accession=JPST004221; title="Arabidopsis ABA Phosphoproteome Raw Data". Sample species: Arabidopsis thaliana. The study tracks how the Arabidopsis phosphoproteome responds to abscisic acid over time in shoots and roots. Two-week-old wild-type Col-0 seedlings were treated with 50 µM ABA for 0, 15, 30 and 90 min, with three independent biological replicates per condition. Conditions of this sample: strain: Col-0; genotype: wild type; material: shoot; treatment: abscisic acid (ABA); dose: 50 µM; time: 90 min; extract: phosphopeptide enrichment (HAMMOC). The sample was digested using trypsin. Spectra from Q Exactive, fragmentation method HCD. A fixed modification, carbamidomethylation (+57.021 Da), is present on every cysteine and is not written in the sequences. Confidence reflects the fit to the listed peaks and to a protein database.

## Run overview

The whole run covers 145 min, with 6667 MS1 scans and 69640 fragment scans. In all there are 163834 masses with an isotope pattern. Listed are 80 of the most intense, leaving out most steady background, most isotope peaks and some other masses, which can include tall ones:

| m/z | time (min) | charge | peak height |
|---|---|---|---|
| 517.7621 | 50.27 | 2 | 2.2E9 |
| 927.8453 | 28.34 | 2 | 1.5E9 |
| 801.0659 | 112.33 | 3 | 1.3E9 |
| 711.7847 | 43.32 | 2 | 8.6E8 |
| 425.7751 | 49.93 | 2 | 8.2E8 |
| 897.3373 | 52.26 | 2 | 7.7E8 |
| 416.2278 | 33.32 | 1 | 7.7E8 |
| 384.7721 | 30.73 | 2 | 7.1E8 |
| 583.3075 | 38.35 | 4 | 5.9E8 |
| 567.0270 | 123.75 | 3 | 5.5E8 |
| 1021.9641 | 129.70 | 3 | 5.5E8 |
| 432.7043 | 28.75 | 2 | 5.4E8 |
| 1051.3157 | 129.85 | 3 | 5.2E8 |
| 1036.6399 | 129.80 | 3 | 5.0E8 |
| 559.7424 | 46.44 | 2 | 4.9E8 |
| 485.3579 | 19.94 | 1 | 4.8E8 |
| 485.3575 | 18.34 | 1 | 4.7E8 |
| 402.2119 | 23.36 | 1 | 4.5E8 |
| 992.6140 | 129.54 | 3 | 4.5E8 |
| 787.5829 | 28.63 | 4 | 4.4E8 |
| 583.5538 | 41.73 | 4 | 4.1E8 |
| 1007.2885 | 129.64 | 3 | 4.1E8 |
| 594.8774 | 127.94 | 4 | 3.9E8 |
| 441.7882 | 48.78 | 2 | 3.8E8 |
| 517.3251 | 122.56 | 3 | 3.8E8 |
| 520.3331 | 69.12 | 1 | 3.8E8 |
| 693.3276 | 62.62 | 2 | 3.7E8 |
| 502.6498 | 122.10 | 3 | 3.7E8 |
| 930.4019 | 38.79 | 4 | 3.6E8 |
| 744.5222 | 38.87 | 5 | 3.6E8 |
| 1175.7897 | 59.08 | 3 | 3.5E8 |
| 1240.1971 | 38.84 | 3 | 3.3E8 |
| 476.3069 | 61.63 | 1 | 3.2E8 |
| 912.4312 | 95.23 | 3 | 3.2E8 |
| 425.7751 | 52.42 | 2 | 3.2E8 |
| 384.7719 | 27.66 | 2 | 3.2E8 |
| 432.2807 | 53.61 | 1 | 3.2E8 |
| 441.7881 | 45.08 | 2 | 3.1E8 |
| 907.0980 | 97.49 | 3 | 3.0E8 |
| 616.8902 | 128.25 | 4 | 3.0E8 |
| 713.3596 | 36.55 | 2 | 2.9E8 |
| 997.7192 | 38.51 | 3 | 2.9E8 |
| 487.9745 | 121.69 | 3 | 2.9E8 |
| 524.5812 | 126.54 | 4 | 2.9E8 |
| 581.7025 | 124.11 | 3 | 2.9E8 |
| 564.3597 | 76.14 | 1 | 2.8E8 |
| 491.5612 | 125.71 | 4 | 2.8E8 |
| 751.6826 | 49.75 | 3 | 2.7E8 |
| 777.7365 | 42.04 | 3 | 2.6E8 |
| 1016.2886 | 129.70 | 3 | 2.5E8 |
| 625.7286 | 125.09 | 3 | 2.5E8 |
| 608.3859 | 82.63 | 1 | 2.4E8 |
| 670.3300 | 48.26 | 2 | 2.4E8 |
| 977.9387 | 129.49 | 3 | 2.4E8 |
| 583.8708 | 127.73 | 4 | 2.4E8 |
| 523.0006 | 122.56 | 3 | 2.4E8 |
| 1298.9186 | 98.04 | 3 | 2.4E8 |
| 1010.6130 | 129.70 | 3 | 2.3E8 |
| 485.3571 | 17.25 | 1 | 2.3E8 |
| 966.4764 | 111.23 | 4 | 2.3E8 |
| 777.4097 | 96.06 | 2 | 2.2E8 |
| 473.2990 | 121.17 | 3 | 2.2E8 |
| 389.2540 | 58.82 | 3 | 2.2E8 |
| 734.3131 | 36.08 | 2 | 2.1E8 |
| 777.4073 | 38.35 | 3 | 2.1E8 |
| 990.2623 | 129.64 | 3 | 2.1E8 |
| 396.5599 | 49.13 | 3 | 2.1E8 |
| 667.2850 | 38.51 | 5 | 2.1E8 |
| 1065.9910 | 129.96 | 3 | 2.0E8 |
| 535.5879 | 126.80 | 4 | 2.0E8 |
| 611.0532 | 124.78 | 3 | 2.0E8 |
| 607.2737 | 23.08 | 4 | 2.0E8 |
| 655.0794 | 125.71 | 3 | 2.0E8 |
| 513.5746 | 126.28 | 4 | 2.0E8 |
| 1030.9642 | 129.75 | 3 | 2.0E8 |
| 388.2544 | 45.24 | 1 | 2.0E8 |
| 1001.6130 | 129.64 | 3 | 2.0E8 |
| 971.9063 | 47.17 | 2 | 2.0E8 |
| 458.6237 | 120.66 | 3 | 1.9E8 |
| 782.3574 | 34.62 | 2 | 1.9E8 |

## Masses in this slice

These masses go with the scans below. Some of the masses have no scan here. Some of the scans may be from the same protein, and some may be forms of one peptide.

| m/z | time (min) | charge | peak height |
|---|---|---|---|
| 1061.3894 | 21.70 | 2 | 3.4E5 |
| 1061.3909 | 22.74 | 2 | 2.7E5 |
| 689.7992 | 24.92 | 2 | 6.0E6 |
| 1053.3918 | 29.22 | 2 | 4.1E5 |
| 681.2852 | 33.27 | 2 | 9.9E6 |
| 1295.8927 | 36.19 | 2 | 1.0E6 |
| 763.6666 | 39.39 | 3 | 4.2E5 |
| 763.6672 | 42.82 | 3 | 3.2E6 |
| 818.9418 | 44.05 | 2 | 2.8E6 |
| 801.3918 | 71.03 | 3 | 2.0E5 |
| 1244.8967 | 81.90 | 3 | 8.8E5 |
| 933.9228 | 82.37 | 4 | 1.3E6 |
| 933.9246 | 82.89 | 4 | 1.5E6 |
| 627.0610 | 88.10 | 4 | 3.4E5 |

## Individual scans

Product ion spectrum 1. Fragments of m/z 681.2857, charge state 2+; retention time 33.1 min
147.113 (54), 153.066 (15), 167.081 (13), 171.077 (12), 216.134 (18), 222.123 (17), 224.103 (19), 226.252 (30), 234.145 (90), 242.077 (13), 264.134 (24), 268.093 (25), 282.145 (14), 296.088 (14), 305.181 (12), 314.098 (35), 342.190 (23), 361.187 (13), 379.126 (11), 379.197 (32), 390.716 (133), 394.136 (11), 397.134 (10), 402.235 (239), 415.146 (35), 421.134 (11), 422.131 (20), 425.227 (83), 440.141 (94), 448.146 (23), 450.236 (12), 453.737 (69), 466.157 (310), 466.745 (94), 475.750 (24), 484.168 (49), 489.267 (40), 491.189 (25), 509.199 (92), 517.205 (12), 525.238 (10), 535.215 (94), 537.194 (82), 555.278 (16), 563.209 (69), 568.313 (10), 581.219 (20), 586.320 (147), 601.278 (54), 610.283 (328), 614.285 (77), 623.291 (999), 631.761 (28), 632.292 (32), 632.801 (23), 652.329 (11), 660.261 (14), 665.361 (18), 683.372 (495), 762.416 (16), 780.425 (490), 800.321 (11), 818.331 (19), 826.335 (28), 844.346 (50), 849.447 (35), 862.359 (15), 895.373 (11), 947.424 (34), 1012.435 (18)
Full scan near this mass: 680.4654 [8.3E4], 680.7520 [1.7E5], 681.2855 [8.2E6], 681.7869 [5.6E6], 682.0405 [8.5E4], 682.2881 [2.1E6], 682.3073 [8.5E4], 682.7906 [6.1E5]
Sequence: (pyro)-QSDTS(ph)PPPSPASK
Confidence: very strong
Next best: none
Protein: Protein REDUCED CHLOROPLAST COVERAGE 1 (REC1, F4HS99)
What each peak is: 683.372 [y7] | 780.425 [y8] | 402.235 [y4] | 586.320 [y6] | 390.716 [y8++] | 234.145 [y2] | 425.227 [y9-H3PO4++] | 147.113 [y1] | 484.168 [b5-H3PO4] | 489.267 [y5] | 415.146 [b4] | 849.447 [y9-H3PO4] | 314.098 [b3] | 947.424 [y9] | 632.292 [p-H3PO4++] | 379.197 [internal PPPS] | 264.134 [internal PPS-H2O] | 475.750 [y10-H3PO4++] | 342.190 [y7++] | 581.219 [b6-H3PO4] | 665.361 [y7-H2O] | 216.134 [y2-H2O] | 762.416 [y8-H2O] | 862.359 [b9-H3PO4] | 282.145 [internal PPS] | 296.088 [b3-H2O] | 305.181 [y3] | 171.077 [a2] | 450.236 [internal PPSPA] | 568.313 [y6-H2O] | 397.134 [b4-H2O]

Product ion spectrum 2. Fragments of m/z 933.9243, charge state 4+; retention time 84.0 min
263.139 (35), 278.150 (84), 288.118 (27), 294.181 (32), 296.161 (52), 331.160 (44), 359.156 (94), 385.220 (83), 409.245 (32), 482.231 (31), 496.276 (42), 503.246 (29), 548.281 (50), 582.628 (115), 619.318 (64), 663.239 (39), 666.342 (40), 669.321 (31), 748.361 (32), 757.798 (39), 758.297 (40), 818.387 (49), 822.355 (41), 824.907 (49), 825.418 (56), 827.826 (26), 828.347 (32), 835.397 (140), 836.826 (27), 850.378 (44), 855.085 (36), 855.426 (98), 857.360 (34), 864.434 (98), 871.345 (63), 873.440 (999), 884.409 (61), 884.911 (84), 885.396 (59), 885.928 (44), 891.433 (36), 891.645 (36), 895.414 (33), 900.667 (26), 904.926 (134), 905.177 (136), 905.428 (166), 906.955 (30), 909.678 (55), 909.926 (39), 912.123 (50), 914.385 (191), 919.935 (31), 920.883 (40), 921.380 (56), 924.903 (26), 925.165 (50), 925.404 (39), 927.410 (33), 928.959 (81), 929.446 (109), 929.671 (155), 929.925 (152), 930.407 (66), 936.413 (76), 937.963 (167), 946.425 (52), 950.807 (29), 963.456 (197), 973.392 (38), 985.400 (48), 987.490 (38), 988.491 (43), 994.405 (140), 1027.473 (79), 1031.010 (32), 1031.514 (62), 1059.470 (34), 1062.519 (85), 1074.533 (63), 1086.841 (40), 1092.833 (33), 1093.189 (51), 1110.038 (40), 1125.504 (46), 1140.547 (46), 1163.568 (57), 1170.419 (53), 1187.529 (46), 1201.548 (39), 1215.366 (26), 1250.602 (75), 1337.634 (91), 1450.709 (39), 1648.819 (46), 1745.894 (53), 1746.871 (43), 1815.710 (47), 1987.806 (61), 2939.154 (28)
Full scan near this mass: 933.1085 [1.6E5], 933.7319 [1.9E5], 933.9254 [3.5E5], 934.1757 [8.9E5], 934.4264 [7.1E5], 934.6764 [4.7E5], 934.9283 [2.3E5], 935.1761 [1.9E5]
Sequence: TAGETS(ph)EEDGLKTDASSVEPPTLSSTVQSEAYHTK
Confidence: moderate
Next best: TAGET(ph)SEEDGLKTDASSVEPPTLSSTVQSEAYHTK - very weak
The site of the modification is ambiguous.
Protein: Protein REDUCED CHLOROPLAST COVERAGE 1 (REC1, F4HS99)
What each peak is for the first candidate: 873.440 [y16++] | 963.456 [y8] | 937.963 [y17++] | 929.671 [p-NH3++++] | 929.925 [p-NH3++++ 13C] | 994.405 [b19++] | 835.397 [y7] | 582.628 [y16+++] | 929.446 [y17-NH3++] | 855.426 [y24+++ 13C] | 864.434 [y16-H2O++] | 359.156 [b4] | 1337.634 [y12] | 1062.519 [y9] | 278.150 [internal PPT-H2O] | 385.220 [y3] | 928.959 [y17-H2O++] | 1250.602 [y11] | 619.318 [y5] | 871.345 [b17-H2O++] | 1074.533 [y20++] | 1031.514 [y19++ 13C] | 1987.806 [b19] | 1163.568 [y10] | 921.380 [b18-NH3++] | 1170.419 [b11] | 946.425 [y8-NH3] | 296.161 [internal PPT] | 548.281 [y4] | 824.907 [y15++] | 985.400 [b19-H2O++] | 1187.529 [y33+++] | 1648.819 [y15] | 1125.504 [y31+++] | 331.160 [a4] | 496.276 [internal PPTLS] | 758.297 [b14++ 13C] | 1110.038 [y21++] | 920.883 [b18-H2O++] | 757.798 [b14++] | 1450.709 [y13] | 987.490 [y18++] | 855.085 [y24+++] | 748.361 [y6] | 409.245 [internal PPTL] | 1031.010 [y19++] | 669.321 [y12++] | 482.231 [y8++] | 836.826 [b16++] | 288.118 [internal GET] | 827.826 [b16-H2O++]

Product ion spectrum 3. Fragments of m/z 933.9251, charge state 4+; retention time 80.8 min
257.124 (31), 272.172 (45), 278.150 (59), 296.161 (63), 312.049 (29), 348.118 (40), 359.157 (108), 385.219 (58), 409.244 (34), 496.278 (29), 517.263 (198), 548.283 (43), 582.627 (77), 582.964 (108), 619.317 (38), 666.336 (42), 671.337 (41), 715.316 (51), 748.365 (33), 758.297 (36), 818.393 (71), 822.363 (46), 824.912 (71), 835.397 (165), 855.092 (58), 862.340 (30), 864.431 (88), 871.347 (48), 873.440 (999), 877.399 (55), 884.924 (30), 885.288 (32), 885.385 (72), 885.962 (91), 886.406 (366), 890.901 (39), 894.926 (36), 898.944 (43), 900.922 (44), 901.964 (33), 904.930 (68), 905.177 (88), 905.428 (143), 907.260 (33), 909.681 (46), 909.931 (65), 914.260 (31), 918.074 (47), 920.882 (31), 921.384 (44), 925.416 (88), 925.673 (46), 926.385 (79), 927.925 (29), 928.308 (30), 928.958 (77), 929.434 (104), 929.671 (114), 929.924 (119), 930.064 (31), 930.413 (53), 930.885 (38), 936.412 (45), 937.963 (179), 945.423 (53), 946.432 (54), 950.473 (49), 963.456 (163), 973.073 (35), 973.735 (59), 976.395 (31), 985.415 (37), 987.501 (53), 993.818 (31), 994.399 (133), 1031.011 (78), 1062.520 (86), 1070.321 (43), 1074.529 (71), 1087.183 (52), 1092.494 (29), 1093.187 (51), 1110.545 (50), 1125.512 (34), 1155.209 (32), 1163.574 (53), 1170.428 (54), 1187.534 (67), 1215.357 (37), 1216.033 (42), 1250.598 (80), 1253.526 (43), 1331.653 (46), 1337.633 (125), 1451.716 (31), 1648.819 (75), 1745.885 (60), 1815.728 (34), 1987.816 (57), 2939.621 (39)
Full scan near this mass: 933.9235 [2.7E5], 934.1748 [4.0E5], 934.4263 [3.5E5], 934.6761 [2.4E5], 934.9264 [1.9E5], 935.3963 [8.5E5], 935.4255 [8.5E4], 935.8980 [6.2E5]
Sequence: TAGETS(ph)EEDGLKTDASSVEPPTLSSTVQSEAYHTK
Confidence: moderate
Next best: TAGET(ph)SEEDGLKTDASSVEPPTLSSTVQSEAYHTK - very weak
The site of the modification is ambiguous.
Protein: Protein REDUCED CHLOROPLAST COVERAGE 1 (REC1, F4HS99)
What each peak is for the first candidate: 873.440 [y16++] | 937.963 [y17++] | 835.397 [y7] | 963.456 [y8] | 994.399 [b19++] | 1337.633 [y12] | 929.924 [p-NH3++++ 13C] | 929.671 [p-NH3++++] | 582.964 [y16+++ 13C] | 359.157 [b4] | 864.431 [y16-H2O++] | 1062.520 [y9] | 1250.598 [y11] | 1031.011 [y19++] | 928.958 [y17-H2O++] | 582.627 [y16+++] | 1648.819 [y15] | 1074.529 [y20++] | 824.912 [y15++] | 1187.534 [y33+++] | 296.161 [internal PPT] | 1745.885 [y16] | 278.150 [internal PPT-H2O] | 855.092 [y24+++] | 385.219 [y3] | 1987.816 [b19] | 946.432 [y8-NH3] | 1170.428 [b11] | 945.423 [b19-H3PO4++] | 987.501 [y18++] | 1163.574 [y10] | 871.347 [b17-H2O++] | 921.384 [b18-NH3++] | 548.283 [y4] | 890.901 [y33++++] | 619.317 [y5] | 985.415 [b19-H2O++] | 1125.512 [y31+++] | 409.244 [internal PPTL] | 748.365 [y6] | 885.288 [b8] | 920.882 [b18-H2O++] | 496.278 [internal PPTLS]

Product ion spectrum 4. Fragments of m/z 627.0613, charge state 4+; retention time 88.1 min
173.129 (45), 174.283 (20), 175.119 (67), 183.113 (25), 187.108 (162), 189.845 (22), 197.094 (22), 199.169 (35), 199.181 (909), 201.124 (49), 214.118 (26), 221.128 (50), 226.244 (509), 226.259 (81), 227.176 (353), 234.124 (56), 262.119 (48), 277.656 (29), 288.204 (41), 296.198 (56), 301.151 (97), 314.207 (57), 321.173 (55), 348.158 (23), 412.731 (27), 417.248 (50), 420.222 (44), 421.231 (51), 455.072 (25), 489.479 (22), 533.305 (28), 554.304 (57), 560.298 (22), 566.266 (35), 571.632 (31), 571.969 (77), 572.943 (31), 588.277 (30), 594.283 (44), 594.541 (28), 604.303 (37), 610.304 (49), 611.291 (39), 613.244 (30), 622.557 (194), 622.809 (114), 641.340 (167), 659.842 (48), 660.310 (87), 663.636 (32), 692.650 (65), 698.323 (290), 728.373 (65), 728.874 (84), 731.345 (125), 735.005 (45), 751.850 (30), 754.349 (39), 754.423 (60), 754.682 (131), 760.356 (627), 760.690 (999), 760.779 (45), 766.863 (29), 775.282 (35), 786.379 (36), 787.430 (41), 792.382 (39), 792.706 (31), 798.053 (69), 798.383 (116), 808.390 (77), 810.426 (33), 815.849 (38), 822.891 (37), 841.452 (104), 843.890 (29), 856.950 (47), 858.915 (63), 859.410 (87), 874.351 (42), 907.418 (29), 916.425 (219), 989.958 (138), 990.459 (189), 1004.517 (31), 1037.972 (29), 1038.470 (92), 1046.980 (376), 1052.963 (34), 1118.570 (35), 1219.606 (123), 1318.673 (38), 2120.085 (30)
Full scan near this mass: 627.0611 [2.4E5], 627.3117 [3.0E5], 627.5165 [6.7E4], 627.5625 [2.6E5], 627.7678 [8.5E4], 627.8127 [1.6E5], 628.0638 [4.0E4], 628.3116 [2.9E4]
Sequence: LLSVNFDTCHVTNYSLSHEIR
Confidence: very strong
Next best: none
Protein: Protein REDUCED CHLOROPLAST COVERAGE 1 (REC1, F4HS99)
What each peak is: 760.690 [y19+++ 13C] | 199.181 [a2] | 760.356 [y19+++] | 1046.980 [y17++] | 227.176 [b2] | 698.323 [y17+++] | 916.425 [y15++] | 622.557 [p-H2O++++] | 990.459 [y16++ 13C] | 641.340 [y5] | 187.108 [internal SV] | 989.958 [y16++] | 731.345 [y18+++] | 1219.606 [y10] | 798.383 [y20+++ 13C] | 622.809 [p-NH3++++] | 841.452 [y7] | 301.151 [internal SVN] | 1038.470 [y17-NH3++] | 660.310 [y16+++] | 859.410 [y14++ 13C] | 728.874 [y12++ 13C] | 808.390 [y13++] | 798.053 [y20+++] | 175.119 [y1] | 728.373 [y12++] | 858.915 [y14++] | 754.423 [y6] | 554.304 [y4] | 314.207 [b3] | 296.198 [b3-H2O] | 234.124 [internal NF-CO] | 321.173 [y5++] | 421.231 [y7++] | 417.248 [y3] | 201.124 [internal LS] | 610.304 [y10++] | 262.119 [internal NF] | 659.842 [y11++] | 173.129 [internal LS-CO] | 594.283 [b10++] | 288.204 [y2] | 611.291 [y15+++] | 1318.673 [y11] | 1118.570 [y9] | 572.943 [y14+++] | 1004.517 [y8] | 1037.972 [y17-H2O++] | 907.418 [y15-H2O++] | 277.656 [y4++] | 214.118 [internal VN] | 183.113 [internal LS-H2O]

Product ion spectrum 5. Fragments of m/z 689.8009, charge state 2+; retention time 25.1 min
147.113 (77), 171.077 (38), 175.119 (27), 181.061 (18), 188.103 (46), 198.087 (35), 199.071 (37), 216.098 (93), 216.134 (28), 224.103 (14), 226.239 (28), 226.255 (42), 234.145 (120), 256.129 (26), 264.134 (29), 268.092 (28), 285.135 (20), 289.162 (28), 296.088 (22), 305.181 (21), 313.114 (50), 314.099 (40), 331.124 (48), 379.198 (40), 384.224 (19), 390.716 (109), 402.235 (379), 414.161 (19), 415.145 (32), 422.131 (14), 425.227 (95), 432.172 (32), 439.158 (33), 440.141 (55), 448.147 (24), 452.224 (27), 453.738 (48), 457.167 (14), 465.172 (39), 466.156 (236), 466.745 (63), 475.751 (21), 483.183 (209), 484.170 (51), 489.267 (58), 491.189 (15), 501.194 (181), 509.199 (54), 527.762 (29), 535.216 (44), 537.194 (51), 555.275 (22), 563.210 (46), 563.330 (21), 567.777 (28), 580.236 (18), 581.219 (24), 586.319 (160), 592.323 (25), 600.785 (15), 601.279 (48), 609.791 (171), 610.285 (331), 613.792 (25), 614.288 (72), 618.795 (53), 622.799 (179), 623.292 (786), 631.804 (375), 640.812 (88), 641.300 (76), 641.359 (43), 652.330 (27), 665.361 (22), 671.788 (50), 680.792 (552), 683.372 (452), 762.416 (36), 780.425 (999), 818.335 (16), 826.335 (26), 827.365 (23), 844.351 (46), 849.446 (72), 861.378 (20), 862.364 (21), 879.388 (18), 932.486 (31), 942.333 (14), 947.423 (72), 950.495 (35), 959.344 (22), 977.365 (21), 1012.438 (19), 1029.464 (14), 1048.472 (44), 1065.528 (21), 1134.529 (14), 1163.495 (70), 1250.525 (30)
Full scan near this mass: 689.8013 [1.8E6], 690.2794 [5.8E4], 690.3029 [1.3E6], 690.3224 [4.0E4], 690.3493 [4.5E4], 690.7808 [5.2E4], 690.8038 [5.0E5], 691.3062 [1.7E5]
Compared with scan 1, the neutral mass is about 17.03 Da heavier. The peaks in common include that scan's y3, y4, y5, y6, y7, y8, y8++ and y9. Shifted by that mass: scan 1's b3 to 331.124, b4 to 432.172.
Sequence: QSDTS(ph)PPPSPASK
Confidence: very strong
Next best: none
Protein: Protein REDUCED CHLOROPLAST COVERAGE 1 (REC1, F4HS99)
What each peak is: 780.425 [y8] | 680.792 [p-H2O++] | 683.372 [y7] | 402.235 [y4] | 501.194 [b5-H3PO4] | 586.319 [y6] | 234.145 [y2] | 390.716 [y8++] | 425.227 [y9-H3PO4++] | 216.098 [b2] | 640.812 [p-H3PO4++] | 147.113 [y1] | 947.423 [y9] | 849.446 [y9-H3PO4] | 1163.495 [y11] | 489.267 [y5] | 313.114 [b3-H2O] | 331.124 [b3] | 188.103 [a2] | 1048.472 [y10] | 379.198 [internal PPPS] | 314.099 [b3-NH3] | 199.071 [b2-NH3] | 762.416 [y8-H2O] | 950.495 [y10-H3PO4] | 198.087 [b2-H2O] | 432.172 [b4] | 415.145 [b4-NH3] | 1250.525 [y12] | 216.134 [y2-H2O] | 256.129 [internal SPA] | 665.361 [y7-H2O] | 959.344 [b9-H2O] | 305.181 [y3] | 1065.528 [y11-H3PO4] | 475.751 [y10-H3PO4++] | 977.365 [b9] | 414.161 [b4-H2O] | 384.224 [y4-H2O] | 879.388 [b9-H3PO4]

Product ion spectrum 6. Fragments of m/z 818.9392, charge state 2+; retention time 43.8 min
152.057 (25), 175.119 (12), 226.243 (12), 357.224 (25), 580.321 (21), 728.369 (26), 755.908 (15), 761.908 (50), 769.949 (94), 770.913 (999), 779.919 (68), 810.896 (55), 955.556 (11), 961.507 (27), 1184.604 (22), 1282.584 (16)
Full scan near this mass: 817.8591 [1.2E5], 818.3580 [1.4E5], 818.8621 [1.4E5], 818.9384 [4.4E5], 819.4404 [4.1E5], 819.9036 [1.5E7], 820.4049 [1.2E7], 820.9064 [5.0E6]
Sequence: VEGLGKPLKSLNSS(ph)K
Confidence: very weak
Next best: VEGLGKPLKSLNS(ph)SK - very weak; VEGLGKPLKS(ph)LNSSK - very weak
The site of the modification is ambiguous.
Protein: Protein REDUCED CHLOROPLAST COVERAGE 1 (REC1, F4HS99), if the peptide is right
What each peak is for the first candidate: 769.949 [p-H3PO4++] | 955.556 [y9-H3PO4]

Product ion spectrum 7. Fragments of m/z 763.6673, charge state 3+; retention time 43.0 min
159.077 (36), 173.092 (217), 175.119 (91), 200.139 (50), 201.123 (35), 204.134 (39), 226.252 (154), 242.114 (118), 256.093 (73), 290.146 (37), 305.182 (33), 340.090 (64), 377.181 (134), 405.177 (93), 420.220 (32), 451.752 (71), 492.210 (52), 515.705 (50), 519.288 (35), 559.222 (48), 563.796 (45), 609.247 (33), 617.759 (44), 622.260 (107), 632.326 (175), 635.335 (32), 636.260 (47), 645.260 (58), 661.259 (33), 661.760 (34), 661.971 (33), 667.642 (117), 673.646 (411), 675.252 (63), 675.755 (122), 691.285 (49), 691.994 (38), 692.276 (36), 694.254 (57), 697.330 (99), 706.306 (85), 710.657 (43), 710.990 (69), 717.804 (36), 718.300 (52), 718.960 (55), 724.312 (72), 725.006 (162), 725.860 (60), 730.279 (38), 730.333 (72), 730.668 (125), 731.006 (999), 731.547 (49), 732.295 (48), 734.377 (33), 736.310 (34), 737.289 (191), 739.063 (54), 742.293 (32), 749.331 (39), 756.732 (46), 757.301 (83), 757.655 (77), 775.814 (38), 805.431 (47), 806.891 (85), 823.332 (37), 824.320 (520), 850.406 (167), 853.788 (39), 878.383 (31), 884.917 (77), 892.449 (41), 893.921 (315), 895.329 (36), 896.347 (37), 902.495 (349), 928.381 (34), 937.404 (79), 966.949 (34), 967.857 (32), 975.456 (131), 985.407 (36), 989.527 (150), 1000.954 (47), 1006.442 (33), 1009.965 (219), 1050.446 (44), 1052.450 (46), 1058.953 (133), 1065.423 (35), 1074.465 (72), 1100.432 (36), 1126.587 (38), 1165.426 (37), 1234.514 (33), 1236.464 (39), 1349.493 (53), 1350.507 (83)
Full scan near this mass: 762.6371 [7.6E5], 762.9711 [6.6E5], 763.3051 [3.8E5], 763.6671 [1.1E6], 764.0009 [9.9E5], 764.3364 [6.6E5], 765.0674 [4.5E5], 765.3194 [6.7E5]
Sequence: TAS(ph)YSSYADHHSPGLTTQGTK
Confidence: very strong
Next best: none
Protein: Protein REDUCED CHLOROPLAST COVERAGE 1 (REC1, F4HS99)
What each peak is: 731.006 [p-H3PO4+++] | 902.495 [y9] | 893.921 [y17++] | 1009.965 [y19-H3PO4++] | 173.092 [b2] | 632.326 [y12++] | 850.406 [y16++] | 989.527 [y10] | 1058.953 [y19++] | 975.456 [y18++] | 242.114 [b3-H3PO4] | 405.177 [b4-H3PO4] | 706.306 [y19+++] | 806.891 [y15++] | 884.917 [y17-H2O++] | 757.655 [p-H2O+++] | 451.752 [y9++] | 340.090 [b3] | 645.260 [b12-H3PO4++] | 694.254 [b12++] | 492.210 [b5-H3PO4] | 563.796 [y11++] | 1050.446 [y19-NH3++] | 1126.587 [y11] | 159.077 [internal GT] | 1065.423 [b10-H3PO4] | 966.949 [y18-NH3++] | 305.182 [y3] | 635.335 [y6]

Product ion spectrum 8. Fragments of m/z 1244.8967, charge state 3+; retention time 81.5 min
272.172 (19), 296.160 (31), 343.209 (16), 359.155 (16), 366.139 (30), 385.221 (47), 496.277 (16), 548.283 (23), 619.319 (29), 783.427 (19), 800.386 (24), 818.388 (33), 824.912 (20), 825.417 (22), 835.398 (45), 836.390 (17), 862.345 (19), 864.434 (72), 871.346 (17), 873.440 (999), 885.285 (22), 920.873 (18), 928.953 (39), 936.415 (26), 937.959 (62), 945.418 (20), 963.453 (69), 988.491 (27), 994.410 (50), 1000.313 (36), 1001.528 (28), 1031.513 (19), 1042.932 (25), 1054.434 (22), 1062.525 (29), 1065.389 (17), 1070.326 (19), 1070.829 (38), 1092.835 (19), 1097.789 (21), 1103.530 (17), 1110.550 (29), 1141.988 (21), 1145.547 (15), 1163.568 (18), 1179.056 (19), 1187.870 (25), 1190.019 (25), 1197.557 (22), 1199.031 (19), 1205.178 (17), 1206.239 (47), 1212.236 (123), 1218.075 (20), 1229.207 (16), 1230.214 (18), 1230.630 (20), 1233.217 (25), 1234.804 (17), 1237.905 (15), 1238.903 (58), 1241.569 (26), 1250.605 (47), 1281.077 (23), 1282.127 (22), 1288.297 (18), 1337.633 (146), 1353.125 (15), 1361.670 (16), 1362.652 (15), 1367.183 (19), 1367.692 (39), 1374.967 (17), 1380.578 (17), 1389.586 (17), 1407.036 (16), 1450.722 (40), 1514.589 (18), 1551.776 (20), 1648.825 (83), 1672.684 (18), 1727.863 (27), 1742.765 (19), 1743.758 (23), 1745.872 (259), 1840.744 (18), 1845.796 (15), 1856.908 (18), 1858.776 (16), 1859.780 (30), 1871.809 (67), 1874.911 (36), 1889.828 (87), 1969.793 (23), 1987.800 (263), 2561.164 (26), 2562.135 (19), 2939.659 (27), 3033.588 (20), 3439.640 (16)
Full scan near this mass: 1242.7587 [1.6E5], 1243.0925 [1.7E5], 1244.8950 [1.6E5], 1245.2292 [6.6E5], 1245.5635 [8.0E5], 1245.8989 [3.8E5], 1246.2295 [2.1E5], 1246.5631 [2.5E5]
Sequence: TAGETS(ph)EEDGLKTDASSVEPPTLSSTVQSEAYHTK
Confidence: weak
Next best: TAGET(ph)SEEDGLKTDASSVEPPTLSSTVQSEAYHTK - very weak
The site of the modification is ambiguous.
Protein: Protein REDUCED CHLOROPLAST COVERAGE 1 (REC1, F4HS99)
What each peak is for the first candidate: 873.440 [y16++] | 1987.800 [b19] | 1745.872 [y16] | 1337.633 [y12] | 1212.236 [p-H3PO4+++] | 1889.828 [b19-H3PO4] | 1648.825 [y15] | 864.434 [y16-H2O++] | 963.453 [y8] | 937.959 [y17++] | 1238.903 [p-H2O+++] | 994.410 [b19++] | 1250.605 [y11] | 385.221 [y3] | 835.398 [y7] | 1450.722 [y13] | 928.953 [y17-H2O++] | 1367.692 [y26++ 13C] | 1874.911 [y17] | 1000.313 [b9] | 296.160 [internal PPT] | 1859.780 [b18 13C] | 619.319 [y5] | 1062.525 [y9] | 1727.863 [y16-H2O] | 1190.019 [b23-NH3++] | 1042.932 [b20++] | 1743.758 [y32-NH3++] | 1969.793 [b19-H2O] | 548.283 [y4] | 1282.127 [y24++] | 825.417 [y15++ 13C] | 885.285 [b8] | 1141.988 [b22++] | 1551.776 [y14] | 945.418 [b19-H3PO4++] | 824.912 [y15++] | 1218.075 [y23++] | 1367.183 [y26++] | 1514.589 [b14] | 920.873 [b18-H2O++] | 1856.908 [y17-H2O] | 1163.568 [y10] | 1840.744 [b18-H2O] | 871.346 [b17-H2O++] | 1858.776 [b18] | 496.277 [internal PPTLS] | 359.155 [b4] | 1145.547 [y10-H2O]

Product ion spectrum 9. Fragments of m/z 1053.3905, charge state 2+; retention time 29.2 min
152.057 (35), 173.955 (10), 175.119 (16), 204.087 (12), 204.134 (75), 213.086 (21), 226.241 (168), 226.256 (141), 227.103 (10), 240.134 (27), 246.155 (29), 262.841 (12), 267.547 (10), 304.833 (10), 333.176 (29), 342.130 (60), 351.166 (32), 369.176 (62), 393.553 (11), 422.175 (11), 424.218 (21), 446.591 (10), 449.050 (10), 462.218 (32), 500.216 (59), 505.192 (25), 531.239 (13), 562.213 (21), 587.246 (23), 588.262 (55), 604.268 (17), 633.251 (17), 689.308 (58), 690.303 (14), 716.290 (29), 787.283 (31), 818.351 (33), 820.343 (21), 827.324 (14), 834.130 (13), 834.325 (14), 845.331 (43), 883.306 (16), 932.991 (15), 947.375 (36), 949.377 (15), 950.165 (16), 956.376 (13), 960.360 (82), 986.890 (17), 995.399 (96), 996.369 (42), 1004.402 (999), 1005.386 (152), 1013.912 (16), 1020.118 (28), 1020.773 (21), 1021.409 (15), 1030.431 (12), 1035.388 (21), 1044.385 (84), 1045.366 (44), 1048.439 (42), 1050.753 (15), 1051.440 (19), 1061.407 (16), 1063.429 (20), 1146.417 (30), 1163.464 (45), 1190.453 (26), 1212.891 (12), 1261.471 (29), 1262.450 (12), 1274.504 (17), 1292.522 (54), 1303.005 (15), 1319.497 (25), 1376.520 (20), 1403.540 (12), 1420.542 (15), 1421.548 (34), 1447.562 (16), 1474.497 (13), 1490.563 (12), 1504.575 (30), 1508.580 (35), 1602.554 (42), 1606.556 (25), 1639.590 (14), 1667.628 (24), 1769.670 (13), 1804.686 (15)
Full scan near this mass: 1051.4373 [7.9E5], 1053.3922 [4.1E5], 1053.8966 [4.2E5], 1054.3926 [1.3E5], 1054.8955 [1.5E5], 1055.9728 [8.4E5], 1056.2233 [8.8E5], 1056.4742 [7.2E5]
Sequence: (pyro)-QKEMSEEDTEETGS(ph)EEGK
Confidence: very strong
Next best: none
Protein: Protein REDUCED CHLOROPLAST COVERAGE 1 (REC1, F4HS99)
What each peak is: 1004.402 [p-H3PO4++] | 1044.385 [p-H2O++] | 960.360 [b8] | 204.134 [y2] | 369.176 [b3] | 500.216 [b4] | 689.308 [y7-H3PO4] | 588.262 [y6-H3PO4] | 1292.522 [y12-H3PO4] | 1163.464 [y11-H3PO4] | 1045.366 [y9] | 845.331 [b7] | 1048.439 [y10-H3PO4] | 1508.580 [y14-H3PO4] | 1421.548 [y13-H3PO4] | 818.351 [y8-H3PO4] | 462.218 [y4] | 351.166 [b3-H2O] | 787.283 [y7] | 1146.417 [y10] | 333.176 [y3] | 716.290 [b6] | 240.134 [b2] | 1190.453 [b10] | 1319.497 [b11] | 1606.556 [y14] | 587.246 [b5] | 1061.407 [b9] | 1420.542 [b12] | 1804.686 [b16-H3PO4] | 827.324 [b7-H2O] | 531.239 [y5-H3PO4]

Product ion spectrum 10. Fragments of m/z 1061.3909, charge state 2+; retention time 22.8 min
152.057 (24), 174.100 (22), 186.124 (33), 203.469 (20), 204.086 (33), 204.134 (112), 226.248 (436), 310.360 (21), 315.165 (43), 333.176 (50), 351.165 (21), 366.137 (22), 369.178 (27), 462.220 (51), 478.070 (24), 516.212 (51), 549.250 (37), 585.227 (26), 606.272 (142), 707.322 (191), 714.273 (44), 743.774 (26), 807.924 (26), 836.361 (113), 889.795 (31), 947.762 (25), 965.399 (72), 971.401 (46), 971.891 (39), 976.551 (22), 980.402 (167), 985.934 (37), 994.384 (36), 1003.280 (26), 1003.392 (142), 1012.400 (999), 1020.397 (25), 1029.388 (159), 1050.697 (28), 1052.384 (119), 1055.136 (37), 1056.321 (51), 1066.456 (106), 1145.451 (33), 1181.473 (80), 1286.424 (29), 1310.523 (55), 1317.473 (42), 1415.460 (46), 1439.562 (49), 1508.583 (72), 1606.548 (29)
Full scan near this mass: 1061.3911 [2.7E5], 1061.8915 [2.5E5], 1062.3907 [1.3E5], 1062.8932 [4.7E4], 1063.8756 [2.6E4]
Relative to scan 9, this peptide measures about 16.00 Da heavier. Shared peaks include scan 9's b3, y2, y3, y4 and y14. Shifted by that mass: scan 9's b4 to 516.212.
Sequence: (pyro)-QKEM(ox)S(ph)EEDTEETGSEEGK
Confidence: very strong
Next best: none
Protein: Protein REDUCED CHLOROPLAST COVERAGE 1 (REC1, F4HS99)
What each peak is: 1012.400 [p-H3PO4++] | 707.322 [y7] | 1029.388 [p-CH4SO++] | 606.272 [y6] | 1052.384 [p-H2O++] | 836.361 [y8] | 204.134 [y2] | 1066.456 [y10] | 1181.473 [y11] | 1508.583 [y14-H3PO4] | 965.399 [y9] | 1310.523 [y12] | 1056.321 [b8] | 516.212 [b4] | 462.220 [y4] | 333.176 [y3] | 1439.562 [y13] | 1415.460 [b11] | 714.273 [b6-H3PO4] | 315.165 [y3-H2O] | 1317.473 [b11-H3PO4] | 549.250 [y5] | 186.124 [y2-H2O] | 1606.548 [y14] | 1286.424 [b10] | 369.178 [b3] | 585.227 [b5-H3PO4] | 351.165 [b3-H2O]

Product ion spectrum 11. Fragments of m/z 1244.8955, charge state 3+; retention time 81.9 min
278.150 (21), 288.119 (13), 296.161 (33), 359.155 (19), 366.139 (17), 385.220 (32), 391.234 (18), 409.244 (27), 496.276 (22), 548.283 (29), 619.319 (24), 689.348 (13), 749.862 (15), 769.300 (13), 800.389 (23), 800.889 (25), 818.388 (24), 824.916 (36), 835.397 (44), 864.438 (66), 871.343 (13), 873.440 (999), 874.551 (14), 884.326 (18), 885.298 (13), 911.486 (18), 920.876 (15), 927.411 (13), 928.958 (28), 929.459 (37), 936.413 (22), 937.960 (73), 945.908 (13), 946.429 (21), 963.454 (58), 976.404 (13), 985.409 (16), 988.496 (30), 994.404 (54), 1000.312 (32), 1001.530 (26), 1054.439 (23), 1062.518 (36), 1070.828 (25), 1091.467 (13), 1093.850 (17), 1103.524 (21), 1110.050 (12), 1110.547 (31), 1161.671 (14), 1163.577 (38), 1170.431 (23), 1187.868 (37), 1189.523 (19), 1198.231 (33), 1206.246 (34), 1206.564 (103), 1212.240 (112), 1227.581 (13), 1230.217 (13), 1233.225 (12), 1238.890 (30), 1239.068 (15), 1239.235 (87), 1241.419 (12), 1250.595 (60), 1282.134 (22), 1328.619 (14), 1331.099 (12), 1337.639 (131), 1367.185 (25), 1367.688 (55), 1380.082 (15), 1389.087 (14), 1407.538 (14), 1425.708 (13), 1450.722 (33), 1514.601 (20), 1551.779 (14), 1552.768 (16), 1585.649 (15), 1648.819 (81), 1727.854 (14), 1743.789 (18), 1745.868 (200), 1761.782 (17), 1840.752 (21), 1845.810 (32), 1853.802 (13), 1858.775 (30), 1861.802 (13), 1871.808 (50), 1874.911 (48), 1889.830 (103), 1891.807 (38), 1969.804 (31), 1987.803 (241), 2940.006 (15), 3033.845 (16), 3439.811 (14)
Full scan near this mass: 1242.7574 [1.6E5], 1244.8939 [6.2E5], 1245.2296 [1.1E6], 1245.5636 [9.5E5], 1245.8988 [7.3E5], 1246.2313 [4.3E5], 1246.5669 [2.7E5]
Sequence: TAGETS(ph)EEDGLKTDASSVEPPTLSSTVQSEAYHTK
Confidence: weak
Next best: TAGET(ph)SEEDGLKTDASSVEPPTLSSTVQSEAYHTK - very weak
The site of the modification is ambiguous.
Protein: Protein REDUCED CHLOROPLAST COVERAGE 1 (REC1, F4HS99)
What each peak is for the first candidate: 873.440 [y16++] | 1987.803 [b19] | 1745.868 [y16] | 1337.639 [y12] | 1212.240 [p-H3PO4+++] | 1889.830 [b19-H3PO4] | 1239.235 [p-NH3+++] | 1648.819 [y15] | 937.960 [y17++] | 864.438 [y16-H2O++] | 1250.595 [y11] | 963.454 [y8] | 1367.688 [y26++ 13C] | 994.404 [b19++] | 1874.911 [y17] | 835.397 [y7] | 1163.577 [y10] | 929.459 [y17-NH3++] | 1062.518 [y9] | 824.916 [y15++] | 1450.722 [y13] | 296.161 [internal PPT] | 385.220 [y3] | 1000.312 [b9] | 1110.547 [y21++ 13C] | 1969.804 [b19-H2O] | 1238.890 [p-H2O+++] | 1858.775 [b18] | 548.283 [y4] | 928.958 [y17-H2O++] | 409.244 [internal PPTL] | 1367.185 [y26++] | 619.319 [y5] | 1170.431 [b11] | 1282.134 [y24++] | 496.276 [internal PPTLS] | 946.429 [y8-NH3] | 1840.752 [b18-H2O] | 278.150 [internal PPT-H2O] | 1514.601 [b14] | 1189.523 [b23-H2O++] | 359.155 [b4] | 1743.789 [y32-NH3++] | 985.409 [b19-H2O++] | 920.876 [b18-H2O++] | 1585.649 [b15] | 1727.854 [y16-H2O] | 1551.779 [y14] | 1091.467 [b21++] | 885.298 [b8] | 871.343 [b17-H2O++] | 288.119 [internal GET] | 1110.050 [y21++]

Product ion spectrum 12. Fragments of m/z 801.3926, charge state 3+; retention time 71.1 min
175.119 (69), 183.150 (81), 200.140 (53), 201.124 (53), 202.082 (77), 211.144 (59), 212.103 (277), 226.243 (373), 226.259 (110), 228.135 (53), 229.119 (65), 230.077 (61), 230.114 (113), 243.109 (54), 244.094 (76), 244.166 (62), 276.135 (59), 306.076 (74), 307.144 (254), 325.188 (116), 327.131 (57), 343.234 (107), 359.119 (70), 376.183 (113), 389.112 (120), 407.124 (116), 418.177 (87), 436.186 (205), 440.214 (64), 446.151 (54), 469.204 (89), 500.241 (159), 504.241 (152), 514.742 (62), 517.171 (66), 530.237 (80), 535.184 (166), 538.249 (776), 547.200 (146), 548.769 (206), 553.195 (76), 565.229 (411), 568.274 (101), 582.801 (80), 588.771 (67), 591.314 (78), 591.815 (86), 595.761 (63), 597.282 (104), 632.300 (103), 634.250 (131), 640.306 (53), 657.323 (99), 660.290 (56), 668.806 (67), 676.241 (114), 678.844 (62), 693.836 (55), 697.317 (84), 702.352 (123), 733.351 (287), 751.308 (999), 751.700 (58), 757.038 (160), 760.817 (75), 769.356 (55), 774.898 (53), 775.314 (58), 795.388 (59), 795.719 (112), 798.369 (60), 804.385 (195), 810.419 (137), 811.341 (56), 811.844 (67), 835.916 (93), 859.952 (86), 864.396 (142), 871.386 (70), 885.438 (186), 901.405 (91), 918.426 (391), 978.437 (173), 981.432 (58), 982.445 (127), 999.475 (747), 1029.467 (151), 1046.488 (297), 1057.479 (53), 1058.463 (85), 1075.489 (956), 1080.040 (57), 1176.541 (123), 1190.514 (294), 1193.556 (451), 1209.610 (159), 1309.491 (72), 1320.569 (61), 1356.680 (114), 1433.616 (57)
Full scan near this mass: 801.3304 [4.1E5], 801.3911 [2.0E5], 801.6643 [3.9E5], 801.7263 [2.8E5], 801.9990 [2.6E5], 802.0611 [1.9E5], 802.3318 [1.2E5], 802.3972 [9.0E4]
Sequence: KNVEADIDNPLFQNATQQNDK
Confidence: very strong
Next best: none
Protein: Protein REDUCED CHLOROPLAST COVERAGE 1 (REC1, F4HS99)
What each peak is: 999.475 [b9] | 1193.556 [y10] | 918.426 [y8] | 1046.488 [y9] | 733.351 [y6] | 548.769 [b10++] | 804.385 [y7] | 885.438 [b8] | 1209.610 [b11] | 500.241 [b9++] | 504.241 [y4] | 1029.467 [y9-NH3] | 982.445 [b9-NH3] | 702.352 [y12++] | 325.188 [b3-NH3] | 1356.680 [b12] | 376.183 [y3] | 795.719 [p-NH3+++] | 597.282 [y10++] | 632.300 [y5] | 657.323 [b6] | 901.405 [y8-NH3] | 588.771 [y10-NH3++] | 440.214 [internal IDNP] | 514.742 [y9-H2O++] | 678.844 [b12++] | 795.388 [p-H2O+++] | 327.131 [internal DNP] | 693.836 [y12-NH3++]

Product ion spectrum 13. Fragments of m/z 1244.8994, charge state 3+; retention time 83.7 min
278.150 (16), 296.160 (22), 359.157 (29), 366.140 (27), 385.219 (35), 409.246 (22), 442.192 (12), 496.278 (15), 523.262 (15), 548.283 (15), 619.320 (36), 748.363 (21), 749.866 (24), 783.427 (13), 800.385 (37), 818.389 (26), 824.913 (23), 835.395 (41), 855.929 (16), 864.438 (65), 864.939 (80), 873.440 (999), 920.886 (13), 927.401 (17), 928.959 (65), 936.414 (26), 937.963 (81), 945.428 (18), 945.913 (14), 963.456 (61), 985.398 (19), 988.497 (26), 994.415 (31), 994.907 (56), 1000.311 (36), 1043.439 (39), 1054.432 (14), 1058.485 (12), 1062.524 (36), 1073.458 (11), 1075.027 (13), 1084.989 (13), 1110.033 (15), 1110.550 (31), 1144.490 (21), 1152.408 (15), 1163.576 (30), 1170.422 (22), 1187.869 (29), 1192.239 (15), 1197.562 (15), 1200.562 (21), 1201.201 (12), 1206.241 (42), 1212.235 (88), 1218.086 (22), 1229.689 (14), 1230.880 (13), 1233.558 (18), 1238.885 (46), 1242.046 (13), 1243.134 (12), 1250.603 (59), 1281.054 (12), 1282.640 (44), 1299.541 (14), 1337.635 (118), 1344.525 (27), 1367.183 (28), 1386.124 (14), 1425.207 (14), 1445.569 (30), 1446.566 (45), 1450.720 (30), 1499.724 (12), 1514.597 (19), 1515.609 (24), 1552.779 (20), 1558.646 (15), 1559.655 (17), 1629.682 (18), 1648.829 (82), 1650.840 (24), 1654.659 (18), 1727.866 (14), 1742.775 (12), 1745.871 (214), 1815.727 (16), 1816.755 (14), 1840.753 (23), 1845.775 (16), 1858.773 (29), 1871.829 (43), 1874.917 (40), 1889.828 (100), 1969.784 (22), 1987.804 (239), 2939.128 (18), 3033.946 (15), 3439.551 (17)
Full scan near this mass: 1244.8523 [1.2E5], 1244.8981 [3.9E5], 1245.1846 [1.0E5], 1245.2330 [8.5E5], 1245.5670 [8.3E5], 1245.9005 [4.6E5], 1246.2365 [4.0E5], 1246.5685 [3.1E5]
Sequence: TAGETS(ph)EEDGLKTDASSVEPPTLSSTVQSEAYHTK
Confidence: weak
Next best: TAGET(ph)SEEDGLKTDASSVEPPTLSSTVQSEAYHTK - weak
The site of the modification is ambiguous.
Protein: Protein REDUCED CHLOROPLAST COVERAGE 1 (REC1, F4HS99)
What each peak is for the first candidate: 873.440 [y16++] | 1987.804 [b19] | 1745.871 [y16] | 1337.635 [y12] | 1889.828 [b19-H3PO4] | 1212.235 [p-H3PO4+++] | 1648.829 [y15] | 937.963 [y17++] | 864.939 [y16-H2O++ 13C] | 864.438 [y16-H2O++] | 928.959 [y17-H2O++] | 963.456 [y8] | 1250.603 [y11] | 1238.885 [p-H2O+++] | 835.395 [y7] | 1874.917 [y17] | 1000.311 [b9] | 619.320 [y5] | 1062.524 [y9] | 385.219 [y3] | 994.415 [b19++] | 1163.576 [y10] | 1450.720 [y13] | 1858.773 [b18] | 359.157 [b4] | 1367.183 [y26++] | 1515.609 [b14 13C] | 824.913 [y15++] | 1840.753 [b18-H2O] | 296.160 [internal PPT] | 1170.422 [b11] | 409.246 [internal PPTL] | 1969.784 [b19-H2O] | 1218.086 [y23++] | 748.363 [y6] | 1514.597 [b14] | 985.398 [b19-H2O++] | 1654.659 [b16-H2O] | 278.150 [internal PPT-H2O] | 548.283 [y4] | 496.278 [internal PPTLS] | 1152.408 [b11-H2O] | 1727.866 [y16-H2O] | 920.886 [b18-H2O++] | 1242.046 [b24++] | 442.192 [b5-H2O]

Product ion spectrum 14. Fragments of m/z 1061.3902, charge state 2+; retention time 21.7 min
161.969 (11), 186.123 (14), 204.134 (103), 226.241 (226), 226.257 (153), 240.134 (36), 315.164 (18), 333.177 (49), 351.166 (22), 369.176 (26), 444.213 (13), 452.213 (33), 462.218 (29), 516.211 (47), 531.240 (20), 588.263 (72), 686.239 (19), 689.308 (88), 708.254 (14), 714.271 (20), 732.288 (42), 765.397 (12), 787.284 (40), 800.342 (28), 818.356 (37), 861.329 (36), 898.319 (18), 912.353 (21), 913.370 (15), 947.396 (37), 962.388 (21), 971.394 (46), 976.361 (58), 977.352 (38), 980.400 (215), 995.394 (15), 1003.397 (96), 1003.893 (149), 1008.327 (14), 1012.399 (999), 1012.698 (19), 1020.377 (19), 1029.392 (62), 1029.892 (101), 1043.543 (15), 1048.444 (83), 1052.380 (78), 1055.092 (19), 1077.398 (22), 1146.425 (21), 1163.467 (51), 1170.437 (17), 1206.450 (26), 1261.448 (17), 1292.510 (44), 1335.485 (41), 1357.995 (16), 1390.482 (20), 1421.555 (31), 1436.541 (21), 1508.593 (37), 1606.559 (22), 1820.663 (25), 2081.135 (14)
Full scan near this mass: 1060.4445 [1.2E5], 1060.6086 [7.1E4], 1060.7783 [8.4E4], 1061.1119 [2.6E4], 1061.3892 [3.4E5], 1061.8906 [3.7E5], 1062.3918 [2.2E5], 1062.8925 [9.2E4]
Same precursor as scan 10. A modification may sit on another residue here, which would move the fragments between the two sites. Shared peaks include that scan's b3, b4, y2, y3, y4 and y14.
Sequence: (pyro)-QKEM(ox)SEEDTEETGS(ph)EEGK
Confidence: very strong
Next best: none
Protein: Protein REDUCED CHLOROPLAST COVERAGE 1 (REC1, F4HS99)
What each peak is: 1012.399 [p-H3PO4++] | 204.134 [y2] | 1029.892 [p-CH4SO++ 13C] | 689.308 [y7-H3PO4] | 1048.444 [y10-H3PO4] | 1052.380 [p-H2O++] | 588.263 [y6-H3PO4] | 1029.392 [p-CH4SO++] | 976.361 [b8] | 1163.467 [y11-H3PO4] | 333.177 [y3] | 516.211 [b4] | 1292.510 [y12-H3PO4] | 732.288 [b6] | 1335.485 [b11] | 787.284 [y7] | 818.356 [y8-H3PO4] | 947.396 [y9-H3PO4] | 1508.593 [y14-H3PO4] | 240.134 [b2] | 861.329 [b7] | 452.213 [b4-CH4SO] | 1421.555 [y13-H3PO4] | 462.218 [y4] | 369.176 [b3] | 1206.450 [b10] | 1820.663 [b16-H3PO4] | 351.166 [b3-H2O] | 1606.559 [y14] | 1077.398 [b9] | 912.353 [b8-CH4SO] | 1146.425 [y10] | 1436.541 [b12] | 531.240 [y5-H3PO4] | 1390.482 [y12] | 714.271 [b6-H2O] | 686.239 [y6] | 315.164 [y3-H2O] | 898.319 [y8-H2O] | 1261.448 [y11] | 186.123 [y2-H2O] | 444.213 [y4-H2O]

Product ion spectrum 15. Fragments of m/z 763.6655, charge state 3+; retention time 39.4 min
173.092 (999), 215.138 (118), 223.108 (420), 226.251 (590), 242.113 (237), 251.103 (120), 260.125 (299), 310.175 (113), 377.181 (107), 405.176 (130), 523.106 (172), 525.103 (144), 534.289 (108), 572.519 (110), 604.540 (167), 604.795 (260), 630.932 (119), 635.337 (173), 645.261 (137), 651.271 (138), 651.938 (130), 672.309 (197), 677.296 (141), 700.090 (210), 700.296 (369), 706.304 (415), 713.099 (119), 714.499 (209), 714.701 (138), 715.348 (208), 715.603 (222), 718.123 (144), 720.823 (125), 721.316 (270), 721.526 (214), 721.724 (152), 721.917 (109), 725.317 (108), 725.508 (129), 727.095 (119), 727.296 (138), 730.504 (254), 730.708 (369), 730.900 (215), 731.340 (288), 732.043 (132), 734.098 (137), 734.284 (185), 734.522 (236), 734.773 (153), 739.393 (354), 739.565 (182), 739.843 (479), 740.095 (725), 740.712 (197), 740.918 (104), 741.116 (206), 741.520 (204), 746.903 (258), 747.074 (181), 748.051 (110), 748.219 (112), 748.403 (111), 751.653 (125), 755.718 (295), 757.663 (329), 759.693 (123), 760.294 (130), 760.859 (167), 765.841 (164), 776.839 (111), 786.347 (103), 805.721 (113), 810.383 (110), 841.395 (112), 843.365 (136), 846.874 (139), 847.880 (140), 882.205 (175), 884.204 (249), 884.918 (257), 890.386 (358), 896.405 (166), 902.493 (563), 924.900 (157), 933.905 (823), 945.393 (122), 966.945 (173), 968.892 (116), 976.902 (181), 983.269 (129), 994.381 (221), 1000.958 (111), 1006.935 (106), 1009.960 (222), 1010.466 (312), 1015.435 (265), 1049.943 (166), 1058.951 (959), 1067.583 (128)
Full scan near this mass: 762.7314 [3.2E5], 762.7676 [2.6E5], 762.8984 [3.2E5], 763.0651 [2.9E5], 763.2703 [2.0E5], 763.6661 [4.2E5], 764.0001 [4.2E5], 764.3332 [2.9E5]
Same precursor as scan 7, but 4 min earlier. A modification may sit on another residue here, which would move the fragments between the two sites. Recurring here: that scan's b2, y6, y9, y19++ and y19+++.
Sequence: TASYSSYADHHS(ph)PGLTTQGTK
Confidence: strong
Next best: none
Protein: Protein REDUCED CHLOROPLAST COVERAGE 1 (REC1, F4HS99)
What each peak is: 173.092 [b2] | 1058.951 [y19++] | 933.905 [y17++] | 902.493 [y9] | 706.304 [y19+++] | 890.386 [y16++] | 757.663 [p-H2O+++] | 1010.466 [y19-H3PO4++ 13C] | 260.125 [b3] | 721.316 [y13-NH3++] | 1015.435 [y18++] | 884.918 [y17-H3PO4++] | 242.113 [b3-H2O] | 1009.960 [y19-H3PO4++] | 672.309 [y12++] | 635.337 [y6] | 1049.943 [y19-H2O++] | 924.900 [y17-H2O++] | 677.296 [y18+++] | 846.874 [y15++] | 645.261 [b12-H3PO4++] | 405.176 [b4-H2O] | 720.823 [y13-H2O++] | 841.395 [y16-H3PO4++] | 534.289 [y5]

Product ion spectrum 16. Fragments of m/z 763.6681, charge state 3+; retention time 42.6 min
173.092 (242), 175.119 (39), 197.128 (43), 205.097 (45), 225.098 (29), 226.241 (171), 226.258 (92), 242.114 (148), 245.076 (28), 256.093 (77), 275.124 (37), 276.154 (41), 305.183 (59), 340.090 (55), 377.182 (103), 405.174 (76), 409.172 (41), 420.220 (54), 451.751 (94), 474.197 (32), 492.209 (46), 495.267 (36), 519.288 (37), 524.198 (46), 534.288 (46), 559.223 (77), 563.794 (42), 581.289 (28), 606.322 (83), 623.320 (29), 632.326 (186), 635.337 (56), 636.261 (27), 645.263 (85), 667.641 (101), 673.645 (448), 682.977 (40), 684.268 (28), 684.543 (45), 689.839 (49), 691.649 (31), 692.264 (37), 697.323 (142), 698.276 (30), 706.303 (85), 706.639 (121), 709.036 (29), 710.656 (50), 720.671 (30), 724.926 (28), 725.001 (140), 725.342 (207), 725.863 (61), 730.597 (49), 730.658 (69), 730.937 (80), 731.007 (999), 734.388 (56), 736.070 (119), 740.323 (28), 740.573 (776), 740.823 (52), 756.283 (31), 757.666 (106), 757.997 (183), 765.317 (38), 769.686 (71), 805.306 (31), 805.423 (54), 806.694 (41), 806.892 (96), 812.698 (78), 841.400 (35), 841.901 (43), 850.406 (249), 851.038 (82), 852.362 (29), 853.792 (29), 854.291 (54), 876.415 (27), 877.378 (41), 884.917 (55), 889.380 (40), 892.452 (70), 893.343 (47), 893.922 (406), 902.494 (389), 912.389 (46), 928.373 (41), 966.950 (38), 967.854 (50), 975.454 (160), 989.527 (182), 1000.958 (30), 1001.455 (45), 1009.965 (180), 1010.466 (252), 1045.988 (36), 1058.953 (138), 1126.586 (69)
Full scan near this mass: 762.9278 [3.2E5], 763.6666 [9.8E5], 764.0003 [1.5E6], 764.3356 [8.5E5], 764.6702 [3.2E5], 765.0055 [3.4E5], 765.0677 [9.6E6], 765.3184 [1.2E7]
Same precursor as scan 7 and at about the same time. Shared peaks include that scan's y11++, y12++, y15++, y16++, y17++, y18++, y19++ and y19+++.
Sequence: TAS(ph)YSSYADHHSPGLTTQGTK
Confidence: very strong
Next best: none
Protein: Protein REDUCED CHLOROPLAST COVERAGE 1 (REC1, F4HS99)
What each peak is: 731.007 [p-H3PO4+++] | 893.922 [y17++] | 902.494 [y9] | 1010.466 [y19-H3PO4++ 13C] | 850.406 [y16++] | 173.092 [b2] | 632.326 [y12++] | 757.997 [p-NH3+++] | 989.527 [y10] | 1009.965 [y19-H3PO4++] | 975.454 [y18++] | 242.114 [b3-H3PO4] | 1058.953 [y19++] | 706.639 [y19+++ 13C] | 757.666 [p-H2O+++] | 806.892 [y15++] | 451.751 [y9++] | 706.303 [y19+++] | 645.263 [b12-H3PO4++] | 405.174 [b4-H3PO4] | 1126.586 [y11] | 305.183 [y3] | 635.337 [y6] | 884.917 [y17-H2O++] | 340.090 [b3] | 689.839 [y13++] | 492.209 [b5-H3PO4] | 534.288 [y5] | 841.901 [y16-H2O++ 13C] | 563.794 [y11++] | 409.172 [internal SSYA] | 928.373 [b9-H3PO4] | 275.124 [internal HH] | 495.267 [y10++] | 841.400 [y16-H2O++] | 623.320 [y12-H2O++] | 225.098 [internal HS]

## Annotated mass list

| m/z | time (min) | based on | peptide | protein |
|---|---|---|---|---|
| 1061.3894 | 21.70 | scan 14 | (pyro)-QKEM(ox)SEEDTEETGS(ph)EEGK | REC1 |
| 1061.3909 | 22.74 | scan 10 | (pyro)-QKEM(ox)S(ph)EEDTEETGSEEGK | REC1 |
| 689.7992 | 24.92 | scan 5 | QSDTS(ph)PPPSPASK | REC1 |
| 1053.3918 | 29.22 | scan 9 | (pyro)-QKEMSEEDTEETGS(ph)EEGK | REC1 |
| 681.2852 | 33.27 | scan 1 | (pyro)-QSDTS(ph)PPPSPASK | REC1 |
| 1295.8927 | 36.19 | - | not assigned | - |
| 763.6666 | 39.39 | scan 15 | TASYSSYADHHS(ph)PGLTTQGTK | REC1 |
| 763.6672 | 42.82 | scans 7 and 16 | TAS(ph)YSSYADHHSPGLTTQGTK | REC1 |
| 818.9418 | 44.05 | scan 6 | VEGLGKPLKSLNSS(ph)K (only a guess) | REC1, if the peptide is right |
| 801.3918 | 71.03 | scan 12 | KNVEADIDNPLFQNATQQNDK | REC1 |
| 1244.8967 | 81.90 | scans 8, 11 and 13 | TAGETS(ph)EEDGLKTDASSVEPPTLSSTVQSEAYHTK (site uncertain) | REC1 |
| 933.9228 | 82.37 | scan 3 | TAGETS(ph)EEDGLKTDASSVEPPTLSSTVQSEAYHTK (site uncertain) | REC1 |
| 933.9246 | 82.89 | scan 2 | TAGETS(ph)EEDGLKTDASSVEPPTLSSTVQSEAYHTK (site uncertain) | REC1 |
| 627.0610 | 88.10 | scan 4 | LLSVNFDTCHVTNYSLSHEIR | REC1 |

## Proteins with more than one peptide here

- Scans 1, 2, 3, 4, 5, 7, 8, 9, 10, 11, 12, 13, 14, 15 and 16: 6 peptides of Protein REDUCED CHLOROPLAST COVERAGE 1 (REC1, F4HS99). These scans cover residues 54-74, 145-157, 1180-1197, 1281-1301, 1309-1329 and 1354-1388 of its 1797 residues. Scan 6 may belong here too.